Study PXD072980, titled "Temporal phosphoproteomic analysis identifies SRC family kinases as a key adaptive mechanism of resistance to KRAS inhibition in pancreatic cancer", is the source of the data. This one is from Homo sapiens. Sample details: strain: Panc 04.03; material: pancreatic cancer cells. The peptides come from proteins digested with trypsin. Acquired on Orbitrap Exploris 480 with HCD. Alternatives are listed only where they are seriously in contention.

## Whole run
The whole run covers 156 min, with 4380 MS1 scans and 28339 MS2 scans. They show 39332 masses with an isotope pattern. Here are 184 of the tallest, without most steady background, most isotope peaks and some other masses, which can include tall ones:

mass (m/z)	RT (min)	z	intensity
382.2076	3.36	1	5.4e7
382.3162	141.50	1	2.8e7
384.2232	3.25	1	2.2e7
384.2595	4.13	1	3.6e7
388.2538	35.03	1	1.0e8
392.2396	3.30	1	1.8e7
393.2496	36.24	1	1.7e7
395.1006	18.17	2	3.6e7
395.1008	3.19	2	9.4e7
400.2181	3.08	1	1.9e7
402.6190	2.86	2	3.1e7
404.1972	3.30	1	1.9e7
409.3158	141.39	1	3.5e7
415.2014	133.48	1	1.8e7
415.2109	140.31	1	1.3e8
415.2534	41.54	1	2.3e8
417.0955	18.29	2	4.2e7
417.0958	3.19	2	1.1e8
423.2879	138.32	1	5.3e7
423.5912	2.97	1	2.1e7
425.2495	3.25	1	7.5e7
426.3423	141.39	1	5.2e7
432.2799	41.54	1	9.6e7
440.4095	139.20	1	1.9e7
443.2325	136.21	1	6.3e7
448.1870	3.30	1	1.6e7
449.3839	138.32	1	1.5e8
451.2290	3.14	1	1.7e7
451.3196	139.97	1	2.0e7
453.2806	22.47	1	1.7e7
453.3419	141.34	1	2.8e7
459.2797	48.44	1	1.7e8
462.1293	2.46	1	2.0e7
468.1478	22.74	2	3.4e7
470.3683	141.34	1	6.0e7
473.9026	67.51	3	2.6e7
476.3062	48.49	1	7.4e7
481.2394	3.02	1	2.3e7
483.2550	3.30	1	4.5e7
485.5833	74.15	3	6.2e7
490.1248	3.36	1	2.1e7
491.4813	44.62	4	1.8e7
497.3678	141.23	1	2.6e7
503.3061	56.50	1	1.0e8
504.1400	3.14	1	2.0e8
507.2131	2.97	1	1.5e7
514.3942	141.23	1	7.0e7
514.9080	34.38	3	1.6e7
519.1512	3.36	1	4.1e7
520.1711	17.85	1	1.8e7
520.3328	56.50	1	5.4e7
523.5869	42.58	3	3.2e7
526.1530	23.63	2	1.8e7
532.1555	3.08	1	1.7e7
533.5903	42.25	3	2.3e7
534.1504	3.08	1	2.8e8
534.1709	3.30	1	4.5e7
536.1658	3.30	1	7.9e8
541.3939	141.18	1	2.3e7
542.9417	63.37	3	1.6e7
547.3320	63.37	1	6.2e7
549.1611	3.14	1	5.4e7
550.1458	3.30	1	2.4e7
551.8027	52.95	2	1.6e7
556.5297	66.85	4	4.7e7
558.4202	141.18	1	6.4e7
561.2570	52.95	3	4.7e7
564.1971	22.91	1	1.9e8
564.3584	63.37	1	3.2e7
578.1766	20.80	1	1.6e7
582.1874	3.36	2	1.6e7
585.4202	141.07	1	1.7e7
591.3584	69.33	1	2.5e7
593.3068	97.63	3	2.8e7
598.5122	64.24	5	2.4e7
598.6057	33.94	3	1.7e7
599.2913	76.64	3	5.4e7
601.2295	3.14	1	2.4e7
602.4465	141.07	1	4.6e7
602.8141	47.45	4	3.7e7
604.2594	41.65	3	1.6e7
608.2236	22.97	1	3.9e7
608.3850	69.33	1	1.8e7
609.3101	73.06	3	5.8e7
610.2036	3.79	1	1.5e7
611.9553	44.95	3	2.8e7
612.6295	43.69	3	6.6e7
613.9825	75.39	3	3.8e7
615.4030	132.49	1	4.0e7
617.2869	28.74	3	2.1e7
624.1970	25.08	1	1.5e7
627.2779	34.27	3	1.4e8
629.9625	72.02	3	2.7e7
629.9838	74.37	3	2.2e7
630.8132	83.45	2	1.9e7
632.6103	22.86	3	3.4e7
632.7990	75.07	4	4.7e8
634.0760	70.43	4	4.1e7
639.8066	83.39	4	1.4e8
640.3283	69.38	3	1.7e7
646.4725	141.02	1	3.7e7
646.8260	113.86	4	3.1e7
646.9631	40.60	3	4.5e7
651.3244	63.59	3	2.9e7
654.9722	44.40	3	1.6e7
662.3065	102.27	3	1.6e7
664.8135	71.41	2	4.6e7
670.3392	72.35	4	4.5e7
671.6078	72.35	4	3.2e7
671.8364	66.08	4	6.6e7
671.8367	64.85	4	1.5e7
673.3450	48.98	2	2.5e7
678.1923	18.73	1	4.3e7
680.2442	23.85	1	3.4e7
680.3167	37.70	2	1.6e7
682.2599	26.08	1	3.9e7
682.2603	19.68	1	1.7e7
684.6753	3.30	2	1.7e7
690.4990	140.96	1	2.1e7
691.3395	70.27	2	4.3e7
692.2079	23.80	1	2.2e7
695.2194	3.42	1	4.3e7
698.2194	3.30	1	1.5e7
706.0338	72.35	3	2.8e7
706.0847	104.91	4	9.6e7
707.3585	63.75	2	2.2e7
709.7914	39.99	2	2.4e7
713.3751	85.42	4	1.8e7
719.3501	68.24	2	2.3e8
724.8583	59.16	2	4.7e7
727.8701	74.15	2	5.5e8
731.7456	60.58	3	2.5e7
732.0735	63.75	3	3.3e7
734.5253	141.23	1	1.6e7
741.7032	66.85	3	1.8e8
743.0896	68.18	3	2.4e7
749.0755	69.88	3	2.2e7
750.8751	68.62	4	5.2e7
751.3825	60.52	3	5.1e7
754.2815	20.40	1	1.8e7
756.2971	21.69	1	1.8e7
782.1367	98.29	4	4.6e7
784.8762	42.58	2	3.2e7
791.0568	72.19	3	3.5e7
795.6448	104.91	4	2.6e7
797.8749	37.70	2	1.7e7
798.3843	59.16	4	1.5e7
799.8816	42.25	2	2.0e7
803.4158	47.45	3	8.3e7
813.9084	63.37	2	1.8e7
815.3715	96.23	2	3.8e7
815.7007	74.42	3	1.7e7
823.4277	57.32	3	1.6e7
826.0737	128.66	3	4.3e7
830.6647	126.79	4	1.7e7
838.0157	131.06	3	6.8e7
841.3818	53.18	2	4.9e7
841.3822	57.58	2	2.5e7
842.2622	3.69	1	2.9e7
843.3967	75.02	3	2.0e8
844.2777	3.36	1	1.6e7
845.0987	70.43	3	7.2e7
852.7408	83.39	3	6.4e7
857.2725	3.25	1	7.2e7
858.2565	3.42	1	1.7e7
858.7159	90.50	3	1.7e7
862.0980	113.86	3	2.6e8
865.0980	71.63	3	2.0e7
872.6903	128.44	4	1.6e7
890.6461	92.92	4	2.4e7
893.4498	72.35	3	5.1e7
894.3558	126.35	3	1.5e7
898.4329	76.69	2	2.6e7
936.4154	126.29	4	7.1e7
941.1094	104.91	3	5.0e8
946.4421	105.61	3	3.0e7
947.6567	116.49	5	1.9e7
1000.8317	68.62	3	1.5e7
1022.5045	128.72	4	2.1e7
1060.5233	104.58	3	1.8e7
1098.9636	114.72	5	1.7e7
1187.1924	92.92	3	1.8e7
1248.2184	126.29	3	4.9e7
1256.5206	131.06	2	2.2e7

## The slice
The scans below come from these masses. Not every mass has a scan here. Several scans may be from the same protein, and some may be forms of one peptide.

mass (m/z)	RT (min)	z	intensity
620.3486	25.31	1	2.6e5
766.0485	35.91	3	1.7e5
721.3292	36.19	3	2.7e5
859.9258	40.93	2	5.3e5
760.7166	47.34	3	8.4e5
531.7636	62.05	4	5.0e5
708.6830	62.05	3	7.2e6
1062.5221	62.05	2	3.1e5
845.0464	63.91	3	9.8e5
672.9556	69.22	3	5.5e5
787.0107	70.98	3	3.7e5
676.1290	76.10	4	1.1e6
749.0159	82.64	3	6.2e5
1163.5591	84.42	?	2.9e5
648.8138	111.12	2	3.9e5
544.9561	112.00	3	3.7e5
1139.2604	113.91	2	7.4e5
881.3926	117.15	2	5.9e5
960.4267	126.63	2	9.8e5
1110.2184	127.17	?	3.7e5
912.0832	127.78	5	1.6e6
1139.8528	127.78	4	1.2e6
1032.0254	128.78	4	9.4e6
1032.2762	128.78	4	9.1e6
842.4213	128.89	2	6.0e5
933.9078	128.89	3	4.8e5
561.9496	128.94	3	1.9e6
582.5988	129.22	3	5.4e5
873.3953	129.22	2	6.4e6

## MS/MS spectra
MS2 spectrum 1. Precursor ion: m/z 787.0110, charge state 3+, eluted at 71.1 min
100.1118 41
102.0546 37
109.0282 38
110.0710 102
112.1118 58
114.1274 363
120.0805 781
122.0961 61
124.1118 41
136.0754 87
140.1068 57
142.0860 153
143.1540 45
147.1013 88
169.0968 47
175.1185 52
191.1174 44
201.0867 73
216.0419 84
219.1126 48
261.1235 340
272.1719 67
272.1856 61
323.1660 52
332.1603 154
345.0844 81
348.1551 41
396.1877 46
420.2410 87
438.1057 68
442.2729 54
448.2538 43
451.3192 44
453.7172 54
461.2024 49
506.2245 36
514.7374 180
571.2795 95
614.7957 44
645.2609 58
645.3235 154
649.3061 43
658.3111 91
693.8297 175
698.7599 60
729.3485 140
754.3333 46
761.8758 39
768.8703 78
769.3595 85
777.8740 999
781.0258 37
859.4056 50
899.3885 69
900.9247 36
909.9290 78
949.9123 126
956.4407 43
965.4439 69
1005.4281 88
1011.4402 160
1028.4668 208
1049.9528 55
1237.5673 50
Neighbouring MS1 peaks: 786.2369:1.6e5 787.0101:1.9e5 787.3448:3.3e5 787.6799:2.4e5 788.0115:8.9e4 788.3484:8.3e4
Annotation:
y1+	175.1185
y2+	272.1719
y5+	645.3235
y5++	323.1660
y9+	1028.4668
y9++	514.7374
y10++	571.2795
y11++	614.7957
y12++	658.3111
y13++	693.8297
y14++	729.3485
y15++	777.8740
y16++	859.4056
y17++	949.9123
y19++	1049.9528
b2+	261.1235
b3+	332.1603
b4+	461.2024
y9-NH3+	1011.4402
y9-NH3++	506.2245
y12-H2O++	649.3061
y15-H2O++	768.8703
y15-NH3++	769.3595
y17-H3PO4++	900.9247
y18-H3PO4++	965.4439
y18-H2O++	1005.4281
int(PA)	169.0968
int(FA-CO)	191.1174
int(AE)	201.0867
int(FA)	219.1126
int(T(ph)Y)	345.0844
int(FAE)	348.1551
imm E	102.0546
imm F	120.0805
imm Y	136.0754
Proposed peptide: (ac)-AFAET(ph)YPAASSLPNGDC(cam)GRPR (prob. 0.80); else (ac)-AFAETY(ph)PAASSLPNGDC(cam)GRPR (prob. 0.20)
Positional isomers that this scan does not fully resolve.
Protein: Adenylosuccinate synthetase isozyme 2 (ADSS2, P30520)

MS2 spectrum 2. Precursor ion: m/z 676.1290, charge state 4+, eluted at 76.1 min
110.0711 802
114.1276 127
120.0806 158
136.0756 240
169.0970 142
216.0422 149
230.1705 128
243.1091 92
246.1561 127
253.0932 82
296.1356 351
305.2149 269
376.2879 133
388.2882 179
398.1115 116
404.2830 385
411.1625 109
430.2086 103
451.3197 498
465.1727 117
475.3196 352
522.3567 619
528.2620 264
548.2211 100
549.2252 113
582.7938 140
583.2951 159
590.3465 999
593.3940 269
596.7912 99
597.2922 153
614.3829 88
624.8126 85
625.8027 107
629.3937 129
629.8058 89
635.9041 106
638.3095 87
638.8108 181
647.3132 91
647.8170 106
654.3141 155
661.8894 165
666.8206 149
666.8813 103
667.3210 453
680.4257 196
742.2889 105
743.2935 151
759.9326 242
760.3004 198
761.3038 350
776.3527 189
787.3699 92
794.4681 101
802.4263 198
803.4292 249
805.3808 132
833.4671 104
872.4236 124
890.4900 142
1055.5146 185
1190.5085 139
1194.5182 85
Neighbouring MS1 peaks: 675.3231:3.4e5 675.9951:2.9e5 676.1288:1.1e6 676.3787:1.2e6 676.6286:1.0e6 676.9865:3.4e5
Annotation:
y1+	451.3197
y2+	522.3567
y3+	593.3940
y4+	680.4257
y5+	794.4681
b1+	404.2830
b2+	647.3132
b4+	805.3808
b8++	759.9326
b9++	833.4671
b10++	890.4900
b4-H2O+	787.3699
b6-H2O++	666.8813
a1+	376.2879
int(PAFN)	430.2086
imm F	120.0806
imm Y	136.0756
imm Y(ph)	216.0422
whole tag	305.2149
Proposed peptide: (tmtpro)-VY(ph)GTIK(tmtpro)PAFNQNSAAK(tmtpro) (prob. 0.99)
Protein: SH3 and multiple ankyrin repeat domains protein 2 (SHANK2, Q9UPX8)

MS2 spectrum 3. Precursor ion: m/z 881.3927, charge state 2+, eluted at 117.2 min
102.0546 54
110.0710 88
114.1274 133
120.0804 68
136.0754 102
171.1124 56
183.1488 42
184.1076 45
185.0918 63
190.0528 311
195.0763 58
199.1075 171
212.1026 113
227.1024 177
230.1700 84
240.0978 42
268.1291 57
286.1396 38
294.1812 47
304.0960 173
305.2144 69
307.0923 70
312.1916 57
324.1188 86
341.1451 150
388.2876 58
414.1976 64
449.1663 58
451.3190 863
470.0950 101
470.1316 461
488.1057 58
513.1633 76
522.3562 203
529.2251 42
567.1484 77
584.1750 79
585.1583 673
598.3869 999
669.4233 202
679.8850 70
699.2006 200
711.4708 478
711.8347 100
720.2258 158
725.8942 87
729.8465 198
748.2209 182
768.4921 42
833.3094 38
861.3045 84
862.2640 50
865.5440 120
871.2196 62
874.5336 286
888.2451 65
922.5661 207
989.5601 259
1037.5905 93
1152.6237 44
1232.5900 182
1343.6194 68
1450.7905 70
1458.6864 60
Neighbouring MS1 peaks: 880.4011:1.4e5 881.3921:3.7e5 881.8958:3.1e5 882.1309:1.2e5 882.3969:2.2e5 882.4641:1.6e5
Annotation:
y1+	451.3190
y2+	598.3869
y3+	711.4708
y4+	874.5336
y5+	989.5601
y6+	1232.5900
y8+	1458.6864
y8++	729.8465
b1+	190.0528
b2+	304.0960
b6+	888.2451
y7-H2O+	1343.6194
b2-CH4SO+	240.0978
b4-NH3+	513.1633
b6-NH3+	871.2196
int(NP-CO)	184.1076
int(PE-CO)	199.1075
int(NP)	212.1026
int(PE)	227.1024
int(NPE)	341.1451
int(EY(ph)D-H2O)	470.0950
int(PEY(ph))	470.1316
int(EY(ph)D)	488.1057
int(NPEY(ph))	584.1750
int(PEY(ph)D)	585.1583
int(PEY(ph)DY)	748.2209
int(PEY(ph)DYL)	861.3045
imm E	102.0546
imm F	120.0804
imm Y	136.0754
whole tag	305.2144
Proposed peptide: (ac)-M(ox)NPEY(ph)DYLFK(tmtpro) (prob. 0.99)
Protein: Ras-related protein Rab-1A (RAB1A, P62820) (or a close relative)

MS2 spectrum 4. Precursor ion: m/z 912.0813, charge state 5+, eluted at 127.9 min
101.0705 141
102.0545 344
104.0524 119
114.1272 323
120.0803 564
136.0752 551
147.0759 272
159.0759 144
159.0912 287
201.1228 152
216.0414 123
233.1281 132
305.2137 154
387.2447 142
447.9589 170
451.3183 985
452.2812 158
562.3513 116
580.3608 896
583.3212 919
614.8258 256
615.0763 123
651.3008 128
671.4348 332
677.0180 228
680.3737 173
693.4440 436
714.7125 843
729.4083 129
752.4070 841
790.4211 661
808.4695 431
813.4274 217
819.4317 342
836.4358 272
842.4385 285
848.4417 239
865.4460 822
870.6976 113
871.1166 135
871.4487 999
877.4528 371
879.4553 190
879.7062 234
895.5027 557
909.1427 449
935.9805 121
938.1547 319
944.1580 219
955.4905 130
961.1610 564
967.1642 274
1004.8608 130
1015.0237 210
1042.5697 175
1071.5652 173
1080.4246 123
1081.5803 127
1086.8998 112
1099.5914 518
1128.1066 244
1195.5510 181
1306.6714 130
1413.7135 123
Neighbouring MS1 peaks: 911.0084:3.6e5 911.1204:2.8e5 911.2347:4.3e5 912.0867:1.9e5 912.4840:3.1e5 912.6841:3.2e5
Annotation:
y1+	451.3183
y2+	580.3608
y3+	693.4440
y4+	808.4695
y5+	895.5027
y6+	1042.5697
y7+	1099.5914
y10+	1413.7135
b4++	671.4348
b4+++	447.9589
b9++	1015.0237
b9+++	677.0180
b10++	1071.5652
b10+++	714.7125
b11++	1128.1066
b11+++	752.4070
b12+++	790.4211
b13+++	819.4317
b14+++	848.4417
b15+++	877.4528
b17+++	944.1580
b21+++	1086.8998
y2-H2O+	562.3513
y7-H2O+	1081.5803
b15-H2O++	1306.6714
int(SI)	201.1228
imm Q	101.0705
imm E	102.0545
imm F	120.0803
imm Y	136.0752
imm Y(ph)	216.0414
whole tag	305.2137
Proposed peptide: (tmtpro)-K(tmtpro)GK(tmtpro)DGEY(ph)EELLNSSSISSLLDAQGFSDLEK(tmtpro) (prob. 0.99)
Protein: Isoform 2 of Liprin-beta-1 (PPFIBP1, Q86W92-2)

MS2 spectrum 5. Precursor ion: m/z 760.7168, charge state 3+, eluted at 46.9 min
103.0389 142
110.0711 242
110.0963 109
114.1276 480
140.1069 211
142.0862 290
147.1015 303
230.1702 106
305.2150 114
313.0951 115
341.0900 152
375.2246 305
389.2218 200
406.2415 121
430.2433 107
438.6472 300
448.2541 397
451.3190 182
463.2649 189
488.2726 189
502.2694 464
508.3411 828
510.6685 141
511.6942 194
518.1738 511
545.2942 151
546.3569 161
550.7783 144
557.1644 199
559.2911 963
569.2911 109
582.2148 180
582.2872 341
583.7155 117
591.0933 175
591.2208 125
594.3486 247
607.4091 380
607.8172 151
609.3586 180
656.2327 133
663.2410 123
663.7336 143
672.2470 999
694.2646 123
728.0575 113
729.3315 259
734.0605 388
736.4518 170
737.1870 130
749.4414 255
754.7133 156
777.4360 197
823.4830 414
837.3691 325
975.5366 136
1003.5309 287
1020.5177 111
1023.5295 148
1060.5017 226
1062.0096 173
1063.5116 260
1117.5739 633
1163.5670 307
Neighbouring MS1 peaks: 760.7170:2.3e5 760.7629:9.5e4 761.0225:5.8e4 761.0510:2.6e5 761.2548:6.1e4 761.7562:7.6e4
Annotation:
y1+	451.3190
y2+	508.3411
y3+	607.4091
y4+	736.4518
y5+	823.4830
y7+	1163.5670
y7++	582.2872
b4+	777.4360
b4++	389.2218
b6+	1003.5309
b6++	502.2694
b7+	1117.5739
b7++	559.2911
b8++	607.8172
b9++	729.3315
b11++	837.3691
b7-NH3++	550.7783
a4+	749.4414
a6+	975.5366
precursor-H3PO4+++	728.0575
precursor-H2O+++	754.7133
int(PY(ph)-CO)	313.0951
int(PY(ph))	341.0900
int(PY(ph)SE)	557.1644
int(PY(ph)SEV)	656.2327
whole tag	305.2150
Proposed peptide: (tmtpro)-RGQMPENPY(ph)SEVGK(tmtpro) (prob. 0.99)
Protein: SH3 and multiple ankyrin repeat domains protein 2 (SHANK2, Q9UPX8)

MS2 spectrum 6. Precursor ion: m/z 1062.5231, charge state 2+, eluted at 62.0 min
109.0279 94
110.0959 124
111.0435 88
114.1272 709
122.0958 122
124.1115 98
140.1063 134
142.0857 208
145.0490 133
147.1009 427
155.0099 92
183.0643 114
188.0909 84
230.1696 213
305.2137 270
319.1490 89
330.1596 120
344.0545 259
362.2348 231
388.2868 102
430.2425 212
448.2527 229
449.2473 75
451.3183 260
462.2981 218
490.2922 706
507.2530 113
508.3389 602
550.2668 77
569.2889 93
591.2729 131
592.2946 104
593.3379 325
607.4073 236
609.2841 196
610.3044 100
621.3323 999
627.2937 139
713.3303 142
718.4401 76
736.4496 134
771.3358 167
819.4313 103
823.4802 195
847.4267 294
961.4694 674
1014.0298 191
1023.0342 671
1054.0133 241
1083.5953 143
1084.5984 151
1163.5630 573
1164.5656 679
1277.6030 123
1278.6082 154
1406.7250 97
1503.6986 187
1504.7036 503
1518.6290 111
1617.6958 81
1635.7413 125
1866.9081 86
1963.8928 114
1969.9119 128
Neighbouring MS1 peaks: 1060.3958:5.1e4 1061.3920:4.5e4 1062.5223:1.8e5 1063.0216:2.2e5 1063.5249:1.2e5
Against scan 5, the neutral mass is about 156.10 Da lighter. Recurring here: scan 5's y1+, y2+, y3+, y4+, y5+ and y7+. Shifted by that mass: scan 5's b4+ to 621.3323 (b3+ here), b6+ to 847.4267 (b5+ here), b7+ to 961.4694 (b6+ here).
Annotation:
y1+	451.3183
y2+	508.3389
y3+	607.4073
y4+	736.4496
y5+	823.4802
y7+	1163.5630
y8+	1277.6030
y10+	1503.6986
b1+	362.2348
b2+	490.2922
b3+	621.3323
b5+	847.4267
b6+	961.4694
y4-H2O+	718.4401
a2+	462.2981
a3+	593.3379
a5+	819.4313
whole tag	305.2137
y7+ isotope	1164.5656
y8+ isotope	1278.6082
Proposed peptide: (tmtpro)-GQMPENPY(ph)SEVGK(tmtpro) (prob. 0.99)
Protein: SH3 and multiple ankyrin repeat domains protein 2 (SHANK2, Q9UPX8)

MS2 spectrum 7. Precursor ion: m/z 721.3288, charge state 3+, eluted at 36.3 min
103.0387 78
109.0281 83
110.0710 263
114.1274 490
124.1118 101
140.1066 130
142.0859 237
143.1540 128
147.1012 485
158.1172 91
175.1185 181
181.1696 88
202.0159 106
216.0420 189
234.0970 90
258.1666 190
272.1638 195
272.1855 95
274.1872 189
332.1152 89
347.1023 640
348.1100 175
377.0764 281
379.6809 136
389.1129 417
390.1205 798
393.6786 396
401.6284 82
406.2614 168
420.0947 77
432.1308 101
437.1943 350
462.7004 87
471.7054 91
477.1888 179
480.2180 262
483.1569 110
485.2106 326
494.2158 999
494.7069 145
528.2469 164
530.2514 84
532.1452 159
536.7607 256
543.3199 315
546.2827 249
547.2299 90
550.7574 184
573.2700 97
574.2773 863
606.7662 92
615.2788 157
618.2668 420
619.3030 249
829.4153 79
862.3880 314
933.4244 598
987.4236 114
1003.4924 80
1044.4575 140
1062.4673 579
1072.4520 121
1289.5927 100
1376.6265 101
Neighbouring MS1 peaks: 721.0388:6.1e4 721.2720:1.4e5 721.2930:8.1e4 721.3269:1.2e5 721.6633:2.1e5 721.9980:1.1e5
Annotation:
y1+	175.1185
y2+	274.1872
y5+	619.3030
y7+	862.3880
y8+	933.4244
y9+	1062.4673
y11+	1289.5927
y12+	1376.6265
b1+	406.2614
b2+	543.3199
b2++	272.1638
b3++	393.6786
b4++	437.1943
b5+	987.4236
b5++	494.2158
b6++	550.7574
b7++	615.2788
y9-H2O+	1044.4575
b5-H2O++	485.2106
b7-NH3++	606.7662
imm H	110.0710
imm Y(ph)	216.0420
Proposed peptide: (tmtpro)-THY(ph)SNIEANESEEVR (prob. 0.99)
Protein: Calpain small subunit 1 (CAPNS1, P04632)

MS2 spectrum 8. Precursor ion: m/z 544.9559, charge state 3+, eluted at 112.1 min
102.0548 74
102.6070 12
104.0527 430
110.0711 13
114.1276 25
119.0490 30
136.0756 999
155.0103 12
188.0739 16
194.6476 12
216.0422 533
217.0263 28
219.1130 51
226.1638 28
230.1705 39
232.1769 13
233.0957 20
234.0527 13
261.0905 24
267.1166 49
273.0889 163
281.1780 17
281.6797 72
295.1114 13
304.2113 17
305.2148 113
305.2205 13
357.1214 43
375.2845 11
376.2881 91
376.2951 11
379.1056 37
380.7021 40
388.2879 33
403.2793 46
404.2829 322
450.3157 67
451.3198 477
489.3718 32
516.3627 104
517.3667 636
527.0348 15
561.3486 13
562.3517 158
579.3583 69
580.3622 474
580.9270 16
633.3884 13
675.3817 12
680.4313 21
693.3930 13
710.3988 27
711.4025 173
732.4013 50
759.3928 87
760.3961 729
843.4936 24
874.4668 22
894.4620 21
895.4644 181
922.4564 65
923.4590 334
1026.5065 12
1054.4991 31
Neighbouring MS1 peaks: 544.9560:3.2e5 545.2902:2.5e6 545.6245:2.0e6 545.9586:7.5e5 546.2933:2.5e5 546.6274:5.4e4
Annotation: no ion series assigned
Proposed peptide: unknown

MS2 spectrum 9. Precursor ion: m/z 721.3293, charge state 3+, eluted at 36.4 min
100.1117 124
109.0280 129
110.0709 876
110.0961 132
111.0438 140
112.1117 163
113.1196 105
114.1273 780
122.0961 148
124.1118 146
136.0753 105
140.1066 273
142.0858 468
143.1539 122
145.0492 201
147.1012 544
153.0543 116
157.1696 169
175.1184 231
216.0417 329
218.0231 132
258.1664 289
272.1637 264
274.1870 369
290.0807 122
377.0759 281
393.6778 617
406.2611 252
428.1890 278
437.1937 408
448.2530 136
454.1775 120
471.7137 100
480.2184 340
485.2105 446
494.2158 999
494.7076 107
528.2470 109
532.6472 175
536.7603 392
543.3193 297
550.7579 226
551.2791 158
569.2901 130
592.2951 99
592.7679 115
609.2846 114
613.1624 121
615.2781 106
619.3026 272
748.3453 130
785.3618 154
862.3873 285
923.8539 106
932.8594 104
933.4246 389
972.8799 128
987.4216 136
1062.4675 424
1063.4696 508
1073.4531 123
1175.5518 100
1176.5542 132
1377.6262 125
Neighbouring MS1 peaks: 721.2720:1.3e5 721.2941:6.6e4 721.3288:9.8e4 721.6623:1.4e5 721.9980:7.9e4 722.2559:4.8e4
The same precursor as scan 7 and at about the same time. The peaks in common include that scan's b6++, b7++, y1+, y2+, y5+, y7+, y8+ and y9+.
Annotation:
y1+	175.1184
y2+	274.1870
y5+	619.3026
y6+	748.3453
y7+	862.3873
y8+	933.4246
y9+	1062.4675
y10+	1175.5518
b1+	406.2611
b2+	543.3193
b2++	272.1637
b3++	393.6778
b4++	437.1937
b5+	987.4216
b5++	494.2158
b6++	550.7579
b7++	615.2781
b4-H2O++	428.1890
b5-H2O++	485.2105
imm H	110.0709
imm Y	136.0753
imm Y(ph)	216.0417
y9+ isotope	1063.4696
y10+ isotope	1176.5542
Proposed peptide: (tmtpro)-THY(ph)SNIEANESEEVR (prob. 0.99)
Protein: Calpain small subunit 1 (CAPNS1, P04632)

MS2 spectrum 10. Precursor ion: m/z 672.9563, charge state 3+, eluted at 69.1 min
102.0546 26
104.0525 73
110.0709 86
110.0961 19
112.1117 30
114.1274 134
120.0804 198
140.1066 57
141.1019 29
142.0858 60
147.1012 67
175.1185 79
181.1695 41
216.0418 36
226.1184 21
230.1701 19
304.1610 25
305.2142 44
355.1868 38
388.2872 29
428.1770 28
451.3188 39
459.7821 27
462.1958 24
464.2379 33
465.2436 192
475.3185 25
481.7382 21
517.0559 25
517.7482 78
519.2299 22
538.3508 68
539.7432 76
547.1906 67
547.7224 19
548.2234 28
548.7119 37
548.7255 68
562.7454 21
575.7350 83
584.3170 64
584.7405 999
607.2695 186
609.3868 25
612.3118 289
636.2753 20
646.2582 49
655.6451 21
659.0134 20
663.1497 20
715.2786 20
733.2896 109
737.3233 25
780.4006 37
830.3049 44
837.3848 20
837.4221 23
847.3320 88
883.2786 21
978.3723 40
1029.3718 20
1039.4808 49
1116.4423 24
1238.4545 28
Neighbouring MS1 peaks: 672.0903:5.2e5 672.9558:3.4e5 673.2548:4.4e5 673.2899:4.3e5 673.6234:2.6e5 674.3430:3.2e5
Annotation:
y1+	175.1185
y2+	304.1610
y3+	547.1906
y4+	646.2582
y5+	733.2896
y6+	847.3320
y7+	978.3723
b1+	465.2436
b2+	612.3118
b4+	780.4006
b5+	837.4221
b7+	1039.4808
y5-H2O+	715.2786
y6-NH3+	830.3049
a2+	584.3170
int(PAG)	226.1184
int(PAGSD)	428.1770
imm E	102.0546
imm M	104.0525
imm F	120.0804
imm Y(ph)	216.0418
whole tag	305.2142
Proposed peptide: (tmtpro)-C(cam)FPAGSDMNSVY(ph)ER (prob. 0.99)
Protein: SH3 and multiple ankyrin repeat domains protein 2 (SHANK2, Q9UPX8)

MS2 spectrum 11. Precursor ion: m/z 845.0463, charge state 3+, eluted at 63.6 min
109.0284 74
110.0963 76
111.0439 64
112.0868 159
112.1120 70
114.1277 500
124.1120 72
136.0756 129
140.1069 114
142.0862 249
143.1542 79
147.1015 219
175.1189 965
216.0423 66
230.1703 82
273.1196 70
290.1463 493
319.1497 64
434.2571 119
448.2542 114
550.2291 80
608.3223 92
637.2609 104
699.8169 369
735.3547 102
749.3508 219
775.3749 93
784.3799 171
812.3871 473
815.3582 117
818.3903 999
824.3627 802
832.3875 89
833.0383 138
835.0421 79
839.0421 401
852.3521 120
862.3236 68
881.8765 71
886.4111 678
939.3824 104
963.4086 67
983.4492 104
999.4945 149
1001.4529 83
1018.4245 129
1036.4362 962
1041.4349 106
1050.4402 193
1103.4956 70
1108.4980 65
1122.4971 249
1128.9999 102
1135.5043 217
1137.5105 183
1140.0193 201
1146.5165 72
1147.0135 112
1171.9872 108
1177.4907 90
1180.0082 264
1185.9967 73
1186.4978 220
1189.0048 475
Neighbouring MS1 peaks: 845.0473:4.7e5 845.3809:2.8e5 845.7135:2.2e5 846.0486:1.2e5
Annotation:
y1+	175.1189
y2+	290.1463
y4+	550.2291
y5+	637.2609
y7+	852.3521
y8+	939.3824
y9+	1036.4362
y10+	1135.5043
y13++	824.3627
y14++	881.8765
y15++	963.4086
y17++	1050.4402
b1+	434.2571
b3+	608.3223
b5+	886.4111
b6+	999.4945
b8++	699.8169
b9++	749.3508
b16++	1122.4971
b17++	1180.0082
y2-NH3+	273.1196
y9-H2O+	1018.4245
y13-H2O++	815.3582
y17-H2O++	1041.4349
b11-H2O++	832.3875
b14-H2O++	983.4492
precursor-H3PO4+++	812.3871
precursor-H2O+++	839.0421
imm R-NH3	112.0868
imm Y	136.0756
imm Y(ph)	216.0423
Proposed peptide: (tmtpro)-ESSYDIY(ph)RVPSSQSMEDR (prob. 0.99)
Protein: Tight junction protein ZO-3 (TJP3, O95049)

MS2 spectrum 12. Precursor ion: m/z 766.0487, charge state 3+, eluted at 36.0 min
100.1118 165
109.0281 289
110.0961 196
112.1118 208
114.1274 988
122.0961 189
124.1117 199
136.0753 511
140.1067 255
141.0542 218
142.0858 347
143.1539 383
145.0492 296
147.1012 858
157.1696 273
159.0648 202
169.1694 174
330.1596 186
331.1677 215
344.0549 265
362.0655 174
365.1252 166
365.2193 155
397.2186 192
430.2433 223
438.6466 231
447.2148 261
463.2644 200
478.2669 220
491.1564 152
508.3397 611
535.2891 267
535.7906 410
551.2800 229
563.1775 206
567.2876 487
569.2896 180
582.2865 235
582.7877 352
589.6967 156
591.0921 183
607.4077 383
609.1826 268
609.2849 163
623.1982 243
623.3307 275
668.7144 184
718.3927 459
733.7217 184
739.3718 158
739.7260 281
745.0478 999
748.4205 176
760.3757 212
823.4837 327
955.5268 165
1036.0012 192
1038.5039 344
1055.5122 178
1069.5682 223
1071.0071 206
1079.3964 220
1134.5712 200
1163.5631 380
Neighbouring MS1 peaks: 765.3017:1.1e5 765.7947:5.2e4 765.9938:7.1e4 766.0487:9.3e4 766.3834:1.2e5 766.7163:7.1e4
Against scan 5, the neutral mass is about 16.00 Da heavier. The peaks in common include scan 5's y2+, y3+, y5+, y7+ and y7++. Moved by the same mass, divided by the ion's charge: that scan's b4++ to 397.2186, b7++ to 567.2876.
Annotation:
y2+	508.3397
y3+	607.4077
y5+	823.4837
y7+	1163.5631
y7++	582.2865
b4++	397.2186
b7++	567.2876
b6-CH4SO+	955.5268
b7-CH4SO+	1069.5682
precursor-NH3+++	760.3757
imm Y	136.0753
Proposed peptide: (tmtpro)-RGQM(ox)PENPY(ph)SEVGK(tmtpro) (prob. 0.90)
Protein: SH3 and multiple ankyrin repeat domains protein 2 (SHANK2, Q9UPX8)

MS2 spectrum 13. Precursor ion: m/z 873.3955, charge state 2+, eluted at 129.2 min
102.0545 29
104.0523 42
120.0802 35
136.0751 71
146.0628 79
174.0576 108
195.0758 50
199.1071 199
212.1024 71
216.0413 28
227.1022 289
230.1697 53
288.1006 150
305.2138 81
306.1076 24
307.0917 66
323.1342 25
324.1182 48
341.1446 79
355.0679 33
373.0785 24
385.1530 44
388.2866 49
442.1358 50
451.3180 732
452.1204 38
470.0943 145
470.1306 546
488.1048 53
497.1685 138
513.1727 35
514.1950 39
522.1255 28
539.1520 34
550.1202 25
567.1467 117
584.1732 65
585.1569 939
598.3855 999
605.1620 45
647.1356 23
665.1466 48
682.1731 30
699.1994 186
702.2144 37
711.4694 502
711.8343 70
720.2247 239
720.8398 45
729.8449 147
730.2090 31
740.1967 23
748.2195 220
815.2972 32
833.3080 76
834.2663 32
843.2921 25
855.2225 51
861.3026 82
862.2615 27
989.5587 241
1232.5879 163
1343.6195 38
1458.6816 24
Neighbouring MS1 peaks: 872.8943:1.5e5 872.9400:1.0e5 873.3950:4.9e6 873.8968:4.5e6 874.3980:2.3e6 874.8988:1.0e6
Relative to scan 3, this peptide measures about 15.99 Da lighter. The peaks in common include scan 3's y1+, y2+, y3+, y5+, y6+, y8+ and y8++. Moved by the same mass: scan 3's b1+ to 174.0576, b2+ to 288.1006.
Annotation:
y1+	451.3180
y2+	598.3855
y3+	711.4694
y5+	989.5587
y6+	1232.5879
y8+	1458.6816
y8++	729.8449
b1+	174.0576
b2+	288.1006
b3+	385.1530
b4+	514.1950
y7-H2O+	1343.6195
y8-H2O++	720.8398
b4-NH3+	497.1685
b5-NH3+	740.1967
b6-NH3+	855.2225
a1+	146.0628
int(PE-CO)	199.1071
int(NP)	212.1024
int(PE)	227.1022
int(NPE-H2O)	323.1342
int(NPE)	341.1446
int(EY(ph)-H2O)	355.0679
int(EY(ph))	373.0785
int(PEY(ph)-H2O)	452.1204
int(EY(ph)D-H2O)	470.0943
int(PEY(ph))	470.1306
int(EY(ph)D)	488.1048
int(Y(ph)DY)	522.1255
int(NPEY(ph))	584.1732
int(PEY(ph)D)	585.1569
int(PEY(ph)DY)	748.2195
int(PEY(ph)DYL)	861.3026
imm E	102.0545
imm M	104.0523
imm F	120.0802
imm Y	136.0751
imm Y(ph)	216.0413
whole tag	305.2138
Proposed peptide: (ac)-MNPEY(ph)DYLFK(tmtpro) (prob. 0.99)
Protein: Ras-related protein Rab-1A (RAB1A, P62820) (or a close relative)

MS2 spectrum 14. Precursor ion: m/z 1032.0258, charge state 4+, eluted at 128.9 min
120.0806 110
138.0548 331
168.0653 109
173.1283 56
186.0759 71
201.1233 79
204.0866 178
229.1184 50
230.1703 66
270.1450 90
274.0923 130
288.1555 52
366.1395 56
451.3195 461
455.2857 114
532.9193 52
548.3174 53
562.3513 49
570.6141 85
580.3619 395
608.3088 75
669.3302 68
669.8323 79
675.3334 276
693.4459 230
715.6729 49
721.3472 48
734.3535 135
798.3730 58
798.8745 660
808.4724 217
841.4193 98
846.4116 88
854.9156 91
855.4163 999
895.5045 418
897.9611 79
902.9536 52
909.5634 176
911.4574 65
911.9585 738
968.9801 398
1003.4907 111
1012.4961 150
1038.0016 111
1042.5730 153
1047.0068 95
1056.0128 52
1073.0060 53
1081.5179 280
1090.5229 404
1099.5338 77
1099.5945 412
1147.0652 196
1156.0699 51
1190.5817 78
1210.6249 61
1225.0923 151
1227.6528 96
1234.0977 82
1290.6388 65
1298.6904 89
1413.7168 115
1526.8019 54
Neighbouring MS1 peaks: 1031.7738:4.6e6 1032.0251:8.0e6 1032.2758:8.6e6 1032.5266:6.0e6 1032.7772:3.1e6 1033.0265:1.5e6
Annotation:
y1+	451.3195
y2+	580.3619
y3+	693.4459
y4+	808.4724
y5+	895.5045
y6+	1042.5730
y7+	1099.5945
y8+	1227.6528
y9+	1298.6904
y10+	1413.7168
y11+	1526.8019
b3+	909.5634
b3++	455.2857
b5++	548.3174
b6++	669.8323
b7++	734.3535
b8++	798.8745
b9++	855.4163
b10++	911.9585
b11++	968.9801
b12++	1012.4961
b13++	1056.0128
b14++	1099.5338
b15++	1156.0699
y2-H2O+	562.3513
y8-NH3+	1210.6249
b9-H2O++	846.4116
b10-H2O++	902.9536
b12-H2O++	1003.4907
b13-H2O++	1047.0068
b14-H2O++	1090.5229
b15-H2O++	1147.0652
b16-H2O++	1190.5817
b17-H2O++	1234.0977
b18-H2O++	1290.6388
int(SI-CO)	173.1283
int(SI)	201.1233
int(LD)	229.1184
int(SSI-H2O)	270.1450
int(SSI)	288.1555
imm F	120.0806
Proposed peptide: (tmtpro)-GK(tmtpro)DGEY(ph)EELLNSSSISSLLDAQGFSDLEK(tmtpro) with an M+1 precursor (prob. 0.99)
Protein: Isoform 2 of Liprin-beta-1 (PPFIBP1, Q86W92-2) (or a close relative)

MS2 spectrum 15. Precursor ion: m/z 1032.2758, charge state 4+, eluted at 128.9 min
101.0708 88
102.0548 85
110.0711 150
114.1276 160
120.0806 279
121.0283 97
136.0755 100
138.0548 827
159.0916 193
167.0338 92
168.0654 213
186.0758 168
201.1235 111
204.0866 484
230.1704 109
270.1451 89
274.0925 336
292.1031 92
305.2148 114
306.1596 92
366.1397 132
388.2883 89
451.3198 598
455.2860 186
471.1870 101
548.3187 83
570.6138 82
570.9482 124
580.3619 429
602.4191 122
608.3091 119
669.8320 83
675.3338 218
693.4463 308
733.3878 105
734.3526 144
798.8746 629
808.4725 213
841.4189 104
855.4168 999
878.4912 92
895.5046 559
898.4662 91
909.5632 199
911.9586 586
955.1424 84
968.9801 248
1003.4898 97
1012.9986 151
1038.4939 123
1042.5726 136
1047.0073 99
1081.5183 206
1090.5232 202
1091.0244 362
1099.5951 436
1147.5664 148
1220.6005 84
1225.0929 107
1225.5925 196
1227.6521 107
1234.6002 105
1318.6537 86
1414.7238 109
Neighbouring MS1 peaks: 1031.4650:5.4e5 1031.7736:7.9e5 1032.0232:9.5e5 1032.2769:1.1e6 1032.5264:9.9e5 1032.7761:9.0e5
Annotation:
y1+	451.3198
y2+	580.3619
y3+	693.4463
y4+	808.4725
y5+	895.5046
y6+	1042.5726
y7+	1099.5951
y8+	1227.6521
b3+	909.5632
b3++	455.2860
b5++	548.3187
b6++	669.8320
b7++	734.3526
b8++	798.8746
b9++	855.4168
b10++	911.9586
b11++	968.9801
y14-H2O++	898.4662
b12-H2O++	1003.4898
b13-H2O++	1047.0073
b14-H2O++	1090.5232
b14-NH3++	1091.0244
b15-NH3++	1147.5664
int(SI)	201.1235
imm Q	101.0708
imm E	102.0548
imm F	120.0806
imm Y	136.0755
whole tag	305.2148
Proposed peptide: (tmtpro)-GK(tmtpro)DGEY(ph)EELLNSSSISSLLDAQGFSDLEK(tmtpro) with an M+2 precursor (prob. 0.98)
Protein: Isoform 2 of Liprin-beta-1 (PPFIBP1, Q86W92-2) (or a close relative)

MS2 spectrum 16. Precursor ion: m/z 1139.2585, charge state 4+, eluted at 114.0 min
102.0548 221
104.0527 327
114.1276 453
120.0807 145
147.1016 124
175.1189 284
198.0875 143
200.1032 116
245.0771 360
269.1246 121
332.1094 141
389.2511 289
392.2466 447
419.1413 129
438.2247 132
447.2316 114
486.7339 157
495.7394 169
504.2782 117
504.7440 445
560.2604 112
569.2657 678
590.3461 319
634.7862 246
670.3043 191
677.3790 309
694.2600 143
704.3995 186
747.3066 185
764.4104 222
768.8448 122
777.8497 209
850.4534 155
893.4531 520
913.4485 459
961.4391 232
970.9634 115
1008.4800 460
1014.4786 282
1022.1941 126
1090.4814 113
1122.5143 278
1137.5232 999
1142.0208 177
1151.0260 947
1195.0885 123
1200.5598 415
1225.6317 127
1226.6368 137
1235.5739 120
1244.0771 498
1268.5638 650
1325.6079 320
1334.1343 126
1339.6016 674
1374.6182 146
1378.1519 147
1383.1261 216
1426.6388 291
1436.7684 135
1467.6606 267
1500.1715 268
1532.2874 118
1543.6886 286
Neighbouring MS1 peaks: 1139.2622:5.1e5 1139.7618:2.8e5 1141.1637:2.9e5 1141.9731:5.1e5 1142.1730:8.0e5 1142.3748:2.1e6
Annotation:
y1+	175.1189
y3+	389.2511
y4+	504.2782
y5+	747.3066
y7+	961.4391
y8+	1090.4814
y12++	913.4485
y13++	970.9634
y14++	1014.4786
y16++	1122.5143
y17++	1151.0260
y18++	1200.5598
y19++	1244.0771
y20++	1325.6079
y21++	1383.1261
y22++	1426.6388
y23++	1500.1715
y24++	1543.6886
b1+	392.2466
b3+	590.3461
b4+	677.3790
b5+	764.4104
b6+	893.4531
b7+	1008.4800
b8+	1137.5232
b9+	1268.5638
b10+	1339.6016
b11+	1467.6606
y17-H2O++	1142.0208
y19-NH3++	1235.5739
y21-NH3++	1374.6182
int(AQ)	200.1032
int(ED)	245.0771
int(SED)	332.1094
int(SSED)	419.1413
imm E	102.0548
imm M	104.0527
imm F	120.0807
Proposed peptide: (tmtpro)-SPTSSEDEMAQSFSDYSVGSESDSSK(tmtpro)EETIY(ph)DTIR with an M+1 precursor (prob. 0.98)
Protein: SH3 and multiple ankyrin repeat domains protein 2 (SHANK2, Q9UPX8)

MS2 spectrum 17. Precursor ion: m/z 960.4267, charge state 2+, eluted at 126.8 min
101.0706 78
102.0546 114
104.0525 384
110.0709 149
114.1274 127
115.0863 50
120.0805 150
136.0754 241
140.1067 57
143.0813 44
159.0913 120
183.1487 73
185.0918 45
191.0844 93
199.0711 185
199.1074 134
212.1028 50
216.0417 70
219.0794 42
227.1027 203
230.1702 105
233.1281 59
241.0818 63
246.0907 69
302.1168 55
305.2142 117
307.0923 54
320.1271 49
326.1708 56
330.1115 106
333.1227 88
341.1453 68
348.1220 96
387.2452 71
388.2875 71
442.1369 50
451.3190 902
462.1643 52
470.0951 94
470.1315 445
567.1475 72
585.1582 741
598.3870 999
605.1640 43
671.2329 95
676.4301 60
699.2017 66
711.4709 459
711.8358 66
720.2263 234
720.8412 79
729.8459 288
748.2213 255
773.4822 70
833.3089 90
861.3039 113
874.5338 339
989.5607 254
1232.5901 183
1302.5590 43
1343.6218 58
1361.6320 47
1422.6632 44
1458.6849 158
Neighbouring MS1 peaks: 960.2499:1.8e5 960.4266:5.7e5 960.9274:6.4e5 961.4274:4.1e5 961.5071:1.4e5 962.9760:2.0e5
Relative to scan 13, the neutral mass is about 174.06 Da heavier. Shared peaks include that scan's y1+, y2+, y3+, y5+, y6+, y8+ and y8++. Shifted by that mass: scan 13's b1+ to 348.1220 (b3+ here), b2+ to 462.1643 (b4+ here).
Annotation:
y1+	451.3190
y2+	598.3870
y3+	711.4709
y4+	874.5338
y5+	989.5607
y6+	1232.5901
y7+	1361.6320
y8+	1458.6849
y8++	729.8459
b3+	348.1220
b4+	462.1643
y7-H2O+	1343.6218
y8-H2O++	720.8412
b2-H2O+	199.0711
b3-H2O+	330.1115
b6-NH3+	671.2329
a1+	102.0546
a3+	320.1271
int(SM-CO)	191.0844
int(PE-CO)	199.1074
int(NP)	212.1028
int(SM)	219.0794
int(PE)	227.1027
int(MN)	246.0907
int(SMN)	333.1227
int(NPE)	341.1453
int(PEY(ph))	470.1315
int(PEY(ph)D)	585.1582
int(PEY(ph)DY)	748.2213
int(PEY(ph)DYL)	861.3039
imm M	104.0525
imm F	120.0805
imm Y	136.0754
imm Y(ph)	216.0417
whole tag	305.2142
Proposed peptide: (ac)-SSMNPEY(ph)DYLFK(tmtpro) (prob. 0.99)
Protein: Ras-related protein Rab-1A (RAB1A, P62820)

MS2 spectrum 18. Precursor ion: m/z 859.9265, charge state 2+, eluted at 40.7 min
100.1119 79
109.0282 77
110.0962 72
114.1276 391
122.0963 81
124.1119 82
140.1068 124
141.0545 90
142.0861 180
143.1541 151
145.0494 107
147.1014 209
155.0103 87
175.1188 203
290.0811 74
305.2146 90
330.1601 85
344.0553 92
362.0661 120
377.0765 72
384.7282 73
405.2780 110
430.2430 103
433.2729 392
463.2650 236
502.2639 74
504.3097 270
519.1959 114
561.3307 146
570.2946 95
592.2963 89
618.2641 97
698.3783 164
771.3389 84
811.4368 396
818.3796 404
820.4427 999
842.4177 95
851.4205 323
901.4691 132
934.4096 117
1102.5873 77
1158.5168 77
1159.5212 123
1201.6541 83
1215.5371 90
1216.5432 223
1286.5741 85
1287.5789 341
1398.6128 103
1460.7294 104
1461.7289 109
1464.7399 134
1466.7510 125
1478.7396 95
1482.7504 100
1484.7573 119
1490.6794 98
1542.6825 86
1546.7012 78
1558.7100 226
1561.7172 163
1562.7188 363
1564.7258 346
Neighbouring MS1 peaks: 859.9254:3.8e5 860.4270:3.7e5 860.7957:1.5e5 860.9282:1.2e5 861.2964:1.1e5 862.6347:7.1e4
Annotation:
y1+	175.1188
y3+	519.1959
y4+	618.2641
y6+	818.3796
y9+	1158.5168
y10+	1215.5371
y11+	1286.5741
b1+	433.2729
b2+	504.3097
b3+	561.3307
b6+	901.4691
a1+	405.2780
whole tag	305.2146
Proposed peptide: (tmtpro)-QAGPQDTVVY(ph)TR (prob. 0.99)
Protein: Sciellin (SCEL, O95171)

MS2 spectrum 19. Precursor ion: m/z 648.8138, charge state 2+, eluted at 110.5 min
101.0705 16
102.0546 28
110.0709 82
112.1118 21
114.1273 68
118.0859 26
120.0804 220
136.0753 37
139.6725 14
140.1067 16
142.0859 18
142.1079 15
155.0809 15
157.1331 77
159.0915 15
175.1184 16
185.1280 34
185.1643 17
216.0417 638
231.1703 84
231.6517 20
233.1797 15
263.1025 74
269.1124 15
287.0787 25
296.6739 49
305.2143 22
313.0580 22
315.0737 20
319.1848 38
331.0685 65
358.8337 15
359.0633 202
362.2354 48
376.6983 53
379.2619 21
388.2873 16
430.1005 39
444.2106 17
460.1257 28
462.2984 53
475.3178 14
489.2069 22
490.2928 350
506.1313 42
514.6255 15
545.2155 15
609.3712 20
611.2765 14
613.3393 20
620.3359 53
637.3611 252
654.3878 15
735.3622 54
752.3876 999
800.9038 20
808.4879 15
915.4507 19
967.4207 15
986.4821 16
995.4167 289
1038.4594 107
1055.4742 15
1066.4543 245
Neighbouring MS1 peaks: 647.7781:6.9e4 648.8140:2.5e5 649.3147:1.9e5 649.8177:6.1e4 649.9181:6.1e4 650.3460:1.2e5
Annotation:
y1+	118.0859
y2+	231.1703
b1+	362.2354
b2+	490.2928
b3+	637.3611
b4+	752.3876
b5+	995.4167
b6+	1066.4543
b3-NH3+	620.3359
b4-NH3+	735.3622
a2+	462.2984
a3+	609.3712
a5+	967.4207
a6+	1038.4594
int(AL-CO)	157.1331
int(AL)	185.1280
int(FD)	263.1025
int(Y(ph)A-CO)	287.0787
int(Y(ph)A)	315.0737
int(DY(ph)-CO)	331.0685
int(DY(ph))	359.0633
int(DY(ph)A)	430.1005
int(FDY(ph))	506.1313
imm Q	101.0705
imm F	120.0804
imm Y	136.0753
imm Y(ph)	216.0417
whole tag	305.2143
Proposed peptide: (tmtpro)-GQFDY(ph)ALV (prob. 0.99)
Protein: Cortexin-1 (CTXN1, P60606)

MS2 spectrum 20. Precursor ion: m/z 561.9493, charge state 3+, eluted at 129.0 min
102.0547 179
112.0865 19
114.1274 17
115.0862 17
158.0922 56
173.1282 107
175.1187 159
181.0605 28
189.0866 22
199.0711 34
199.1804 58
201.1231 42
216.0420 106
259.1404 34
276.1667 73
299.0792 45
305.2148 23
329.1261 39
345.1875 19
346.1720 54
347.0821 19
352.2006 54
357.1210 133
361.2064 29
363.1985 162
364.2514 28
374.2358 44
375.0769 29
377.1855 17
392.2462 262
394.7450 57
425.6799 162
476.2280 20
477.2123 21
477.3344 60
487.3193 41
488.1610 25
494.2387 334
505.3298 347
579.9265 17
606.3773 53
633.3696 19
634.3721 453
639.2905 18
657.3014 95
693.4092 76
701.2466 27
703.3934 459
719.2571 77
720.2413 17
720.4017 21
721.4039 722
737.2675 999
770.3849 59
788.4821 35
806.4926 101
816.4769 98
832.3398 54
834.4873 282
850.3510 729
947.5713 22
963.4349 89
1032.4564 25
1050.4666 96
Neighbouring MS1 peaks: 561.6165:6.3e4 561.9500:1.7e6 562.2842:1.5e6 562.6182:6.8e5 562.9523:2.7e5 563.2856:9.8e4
Annotation:
y1+	175.1187
y2+	276.1667
y3+	363.1985
y4+	494.2387
y5+	737.2675
y6+	850.3510
y6++	425.6799
y7+	963.4349
y8+	1050.4666
b1+	392.2462
b2+	505.3298
b3+	634.3721
b4+	721.4039
b5+	834.4873
b6+	947.5713
y1-NH3+	158.0922
y2-NH3+	259.1404
y3-H2O+	345.1875
y3-NH3+	346.1720
y4-H2O+	476.2280
y4-NH3+	477.2123
y5-H2O+	719.2571
y5-NH3+	720.2413
y6-H2O+	832.3398
y8-H2O+	1032.4564
b2-H2O+	487.3193
b4-H2O+	703.3934
b5-H2O+	816.4769
a1+	364.2514
a2+	477.3344
a3+	606.3773
a4+	693.4092
a5+	806.4926
int(SL-CO)	173.1282
int(ST)	189.0866
int(SL)	201.1231
int(IY(ph)-CO)	329.1261
int(Y(ph)M-CO)	347.0821
int(IY(ph))	357.1210
int(Y(ph)M)	375.0769
int(IY(ph)M)	488.1610
imm E	102.0547
imm R-NH3	112.0865
imm Y(ph)	216.0420
whole tag	305.2148
Proposed peptide: (tmtpro)-SLESLIY(ph)MSTR (prob. 0.99)
Protein: Sciellin (SCEL, O95171)

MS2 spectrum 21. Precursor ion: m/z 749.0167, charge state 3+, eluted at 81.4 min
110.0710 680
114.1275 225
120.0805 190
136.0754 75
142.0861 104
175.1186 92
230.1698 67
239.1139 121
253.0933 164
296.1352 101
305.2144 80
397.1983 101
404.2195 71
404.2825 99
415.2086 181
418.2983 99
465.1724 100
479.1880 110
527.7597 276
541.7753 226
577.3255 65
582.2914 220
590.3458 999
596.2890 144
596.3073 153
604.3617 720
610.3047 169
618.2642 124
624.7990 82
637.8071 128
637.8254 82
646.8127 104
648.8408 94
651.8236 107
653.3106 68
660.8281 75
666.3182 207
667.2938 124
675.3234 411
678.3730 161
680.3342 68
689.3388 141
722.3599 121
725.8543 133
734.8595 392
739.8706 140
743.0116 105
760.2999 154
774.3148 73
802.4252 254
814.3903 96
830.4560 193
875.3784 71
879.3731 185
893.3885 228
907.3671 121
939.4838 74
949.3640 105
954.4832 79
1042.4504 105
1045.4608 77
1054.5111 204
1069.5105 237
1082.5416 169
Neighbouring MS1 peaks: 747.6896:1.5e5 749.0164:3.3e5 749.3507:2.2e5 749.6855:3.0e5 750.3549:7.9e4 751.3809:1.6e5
Annotation:
y1+	175.1186
y3++	253.0933
y4+	618.2642
y7+	949.3640
b8++	648.8408
b11++	814.3903
precursor-H2O+++	743.0116
imm Y	136.0754
whole tag	305.2144
Proposed peptide: (tmtpro)-ELDRYSLDSEDLY(ph)SR (prob. 0.90)
Protein: SH3 and multiple ankyrin repeat domains protein 2 (SHANK2, Q9UPX8)

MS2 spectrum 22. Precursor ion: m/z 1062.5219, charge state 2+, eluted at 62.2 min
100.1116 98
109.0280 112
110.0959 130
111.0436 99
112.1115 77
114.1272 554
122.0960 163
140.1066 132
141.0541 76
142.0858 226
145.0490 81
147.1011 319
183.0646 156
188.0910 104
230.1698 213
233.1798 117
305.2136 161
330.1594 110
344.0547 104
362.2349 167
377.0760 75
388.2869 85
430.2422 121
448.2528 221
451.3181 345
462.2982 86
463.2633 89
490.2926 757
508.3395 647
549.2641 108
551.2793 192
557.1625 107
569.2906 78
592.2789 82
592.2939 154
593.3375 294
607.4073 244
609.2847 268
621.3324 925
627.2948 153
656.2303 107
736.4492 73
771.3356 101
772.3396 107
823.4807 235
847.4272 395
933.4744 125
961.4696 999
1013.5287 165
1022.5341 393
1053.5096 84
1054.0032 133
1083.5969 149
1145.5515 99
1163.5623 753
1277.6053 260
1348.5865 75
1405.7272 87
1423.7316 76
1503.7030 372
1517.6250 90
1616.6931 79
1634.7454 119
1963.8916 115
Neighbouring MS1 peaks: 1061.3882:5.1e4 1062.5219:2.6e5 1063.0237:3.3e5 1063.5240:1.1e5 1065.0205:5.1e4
Same precursor as scan 6 and at about the same time. Shared peaks include scan 6's y1+, y2+, y3+, y4+, y5+, y7+, y8+ and y10+.
Annotation:
y1+	451.3181
y2+	508.3395
y3+	607.4073
y4+	736.4492
y5+	823.4807
y7+	1163.5623
y8+	1277.6053
y10+	1503.7030
y11+	1634.7454
b1+	362.2349
b2+	490.2926
b3+	621.3324
b5+	847.4272
b6+	961.4696
b10+	1517.6250
b11+	1616.6931
y7-H2O+	1145.5515
a2+	462.2982
a3+	593.3375
a6+	933.4744
precursor-H3PO4++	1013.5287
precursor-H2O++	1053.5096
precursor-NH3++	1054.0032
int(PY(ph)SE)	557.1625
int(PY(ph)SEV)	656.2303
whole tag	305.2136
Proposed peptide: (tmtpro)-GQMPENPY(ph)SEVGK(tmtpro) (prob. 0.99)
Protein: SH3 and multiple ankyrin repeat domains protein 2 (SHANK2, Q9UPX8)

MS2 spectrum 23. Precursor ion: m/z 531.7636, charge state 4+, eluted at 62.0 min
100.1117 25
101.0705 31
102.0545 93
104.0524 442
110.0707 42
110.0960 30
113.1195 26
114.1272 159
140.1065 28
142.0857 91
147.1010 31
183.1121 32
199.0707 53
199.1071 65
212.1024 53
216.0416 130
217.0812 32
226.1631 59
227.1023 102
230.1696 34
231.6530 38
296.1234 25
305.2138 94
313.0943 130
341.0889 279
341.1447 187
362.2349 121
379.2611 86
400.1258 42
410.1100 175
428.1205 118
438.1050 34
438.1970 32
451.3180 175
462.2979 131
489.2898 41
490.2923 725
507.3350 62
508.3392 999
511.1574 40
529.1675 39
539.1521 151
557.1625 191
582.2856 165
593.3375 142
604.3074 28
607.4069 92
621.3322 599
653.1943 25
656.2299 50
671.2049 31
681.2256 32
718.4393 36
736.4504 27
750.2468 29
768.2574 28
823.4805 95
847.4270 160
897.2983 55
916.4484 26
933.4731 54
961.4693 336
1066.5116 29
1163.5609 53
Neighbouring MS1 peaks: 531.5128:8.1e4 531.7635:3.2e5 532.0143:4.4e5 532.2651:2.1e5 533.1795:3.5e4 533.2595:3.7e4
The same neutral mass as scan 22, in a different charge state and at about the same time. Recurring here: scan 22's b5+, b6+, y1+, y2+, y3+, y4+, y5+ and y7+.
Annotation:
y1+	451.3180
y1++	226.1631
y2+	508.3392
y3+	607.4069
y4+	736.4504
y5+	823.4805
y6+	1066.5116
y7+	1163.5609
y7++	582.2856
b1+	362.2349
b2+	490.2923
b3+	621.3322
b5+	847.4270
b6+	961.4693
y4-H2O+	718.4393
b3-NH3+	604.3074
a2+	462.2979
a3+	593.3375
a6+	933.4731
int(SE-H2O)	199.0707
int(PE-CO)	199.1071
int(NP)	212.1024
int(SE)	217.0812
int(PE)	227.1023
int(PY(ph)-CO)	313.0943
int(PY(ph))	341.0889
int(PEN)	341.1447
int(PY(ph)S-H2O)	410.1100
int(PY(ph)S)	428.1205
int(PENP)	438.1970
int(PY(ph)SE)	557.1625
int(PY(ph)SEV)	656.2299
int(PENPY(ph))	681.2256
int(PENPY(ph)S)	768.2574
imm Q	101.0705
imm E	102.0545
imm M	104.0524
imm Y(ph)	216.0416
whole tag	305.2138
Proposed peptide: (tmtpro)-GQMPENPY(ph)SEVGK(tmtpro) (prob. 0.99)
Protein: SH3 and multiple ankyrin repeat domains protein 2 (SHANK2, Q9UPX8)

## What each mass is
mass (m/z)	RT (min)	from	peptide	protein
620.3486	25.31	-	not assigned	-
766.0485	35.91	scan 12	(tmtpro)-RGQM(ox)PENPY(ph)SEVGK(tmtpro)	SHANK2
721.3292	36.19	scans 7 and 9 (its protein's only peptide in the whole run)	(tmtpro)-THY(ph)SNIEANESEEVR	CAPNS1 (rests on one peptide)
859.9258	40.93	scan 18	(tmtpro)-QAGPQDTVVY(ph)TR	SCEL
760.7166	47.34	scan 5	(tmtpro)-RGQMPENPY(ph)SEVGK(tmtpro)	SHANK2
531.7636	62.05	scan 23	(tmtpro)-GQMPENPY(ph)SEVGK(tmtpro)	SHANK2
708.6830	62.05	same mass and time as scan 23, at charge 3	(tmtpro)-GQMPENPY(ph)SEVGK(tmtpro)	SHANK2
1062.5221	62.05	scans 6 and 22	(tmtpro)-GQMPENPY(ph)SEVGK(tmtpro)	SHANK2
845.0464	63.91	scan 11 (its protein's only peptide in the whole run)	(tmtpro)-ESSYDIY(ph)RVPSSQSMEDR	TJP3 (rests on one peptide)
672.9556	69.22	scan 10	(tmtpro)-C(cam)FPAGSDMNSVY(ph)ER	SHANK2
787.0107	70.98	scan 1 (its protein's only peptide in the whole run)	(ac)-AFAET(ph)YPAASSLPNGDC(cam)GRPR (site uncertain)	ADSS2 (rests on one peptide)
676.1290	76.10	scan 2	(tmtpro)-VY(ph)GTIK(tmtpro)PAFNQNSAAK(tmtpro)	SHANK2
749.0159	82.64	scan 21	(tmtpro)-ELDRYSLDSEDLY(ph)SR	SHANK2
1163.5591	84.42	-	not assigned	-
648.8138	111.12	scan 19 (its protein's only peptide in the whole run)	(tmtpro)-GQFDY(ph)ALV	CTXN1 (rests on one peptide)
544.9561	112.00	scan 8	not assigned	-
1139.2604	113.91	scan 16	(tmtpro)-SPTSSEDEMAQSFSDYSVGSESDSSK(tmtpro)EETIY(ph)DTIR with an M+1 precursor	SHANK2
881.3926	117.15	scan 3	(ac)-M(ox)NPEY(ph)DYLFK(tmtpro)	RAB1A (or a close relative)
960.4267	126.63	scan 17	(ac)-SSMNPEY(ph)DYLFK(tmtpro)	RAB1A
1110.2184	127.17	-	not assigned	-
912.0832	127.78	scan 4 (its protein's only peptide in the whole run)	(tmtpro)-K(tmtpro)GK(tmtpro)DGEY(ph)EELLNSSSISSLLDAQGFSDLEK(tmtpro)	PPFIBP1 (rests on one peptide)
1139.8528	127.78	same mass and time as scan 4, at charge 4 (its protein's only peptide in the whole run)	(tmtpro)-K(tmtpro)GK(tmtpro)DGEY(ph)EELLNSSSISSLLDAQGFSDLEK(tmtpro)	PPFIBP1 (rests on one peptide)
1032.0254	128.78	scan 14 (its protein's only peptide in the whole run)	(tmtpro)-GK(tmtpro)DGEY(ph)EELLNSSSISSLLDAQGFSDLEK(tmtpro) with an M+1 precursor	PPFIBP1 (or a close relative) (rests on one peptide)
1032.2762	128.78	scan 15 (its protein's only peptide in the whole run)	(tmtpro)-GK(tmtpro)DGEY(ph)EELLNSSSISSLLDAQGFSDLEK(tmtpro) with an M+2 precursor	PPFIBP1 (or a close relative) (rests on one peptide)
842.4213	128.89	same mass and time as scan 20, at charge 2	(tmtpro)-SLESLIY(ph)MSTR	SCEL
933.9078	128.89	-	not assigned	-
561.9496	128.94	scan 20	(tmtpro)-SLESLIY(ph)MSTR	SCEL
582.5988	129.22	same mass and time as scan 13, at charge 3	(ac)-MNPEY(ph)DYLFK(tmtpro)	RAB1A (or a close relative)
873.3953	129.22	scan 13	(ac)-MNPEY(ph)DYLFK(tmtpro)	RAB1A (or a close relative)

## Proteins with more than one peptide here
- Scans 2, 5, 6, 10, 12, 16, 21, 22 and 23: 6 peptides of SH3 and multiple ankyrin repeat domains protein 2 (SHANK2, Q9UPX8). These scans cover residues 4-38, 805-818, 916-931, 955-969 and 981-994 of its 1849 residues.
- Scans 3, 13 and 17: 2 peptides of Ras-related protein Rab-1A (RAB1A, P62820). These scans cover residues 2-13 of its 205 residues. 1 of the peptides could also come from a close relative.
- Scans 4, 14 and 15: 2 peptides of Isoform 2 of Liprin-beta-1 (PPFIBP1, Q86W92-2). These scans cover residues 330-359 of its 1005 residues. 1 of the peptides could also come from a close relative.
- Scans 18 and 20: 2 peptides of Sciellin (SCEL, O95171). These scans cover residues 289-299 and 571-582 of its 688 residues.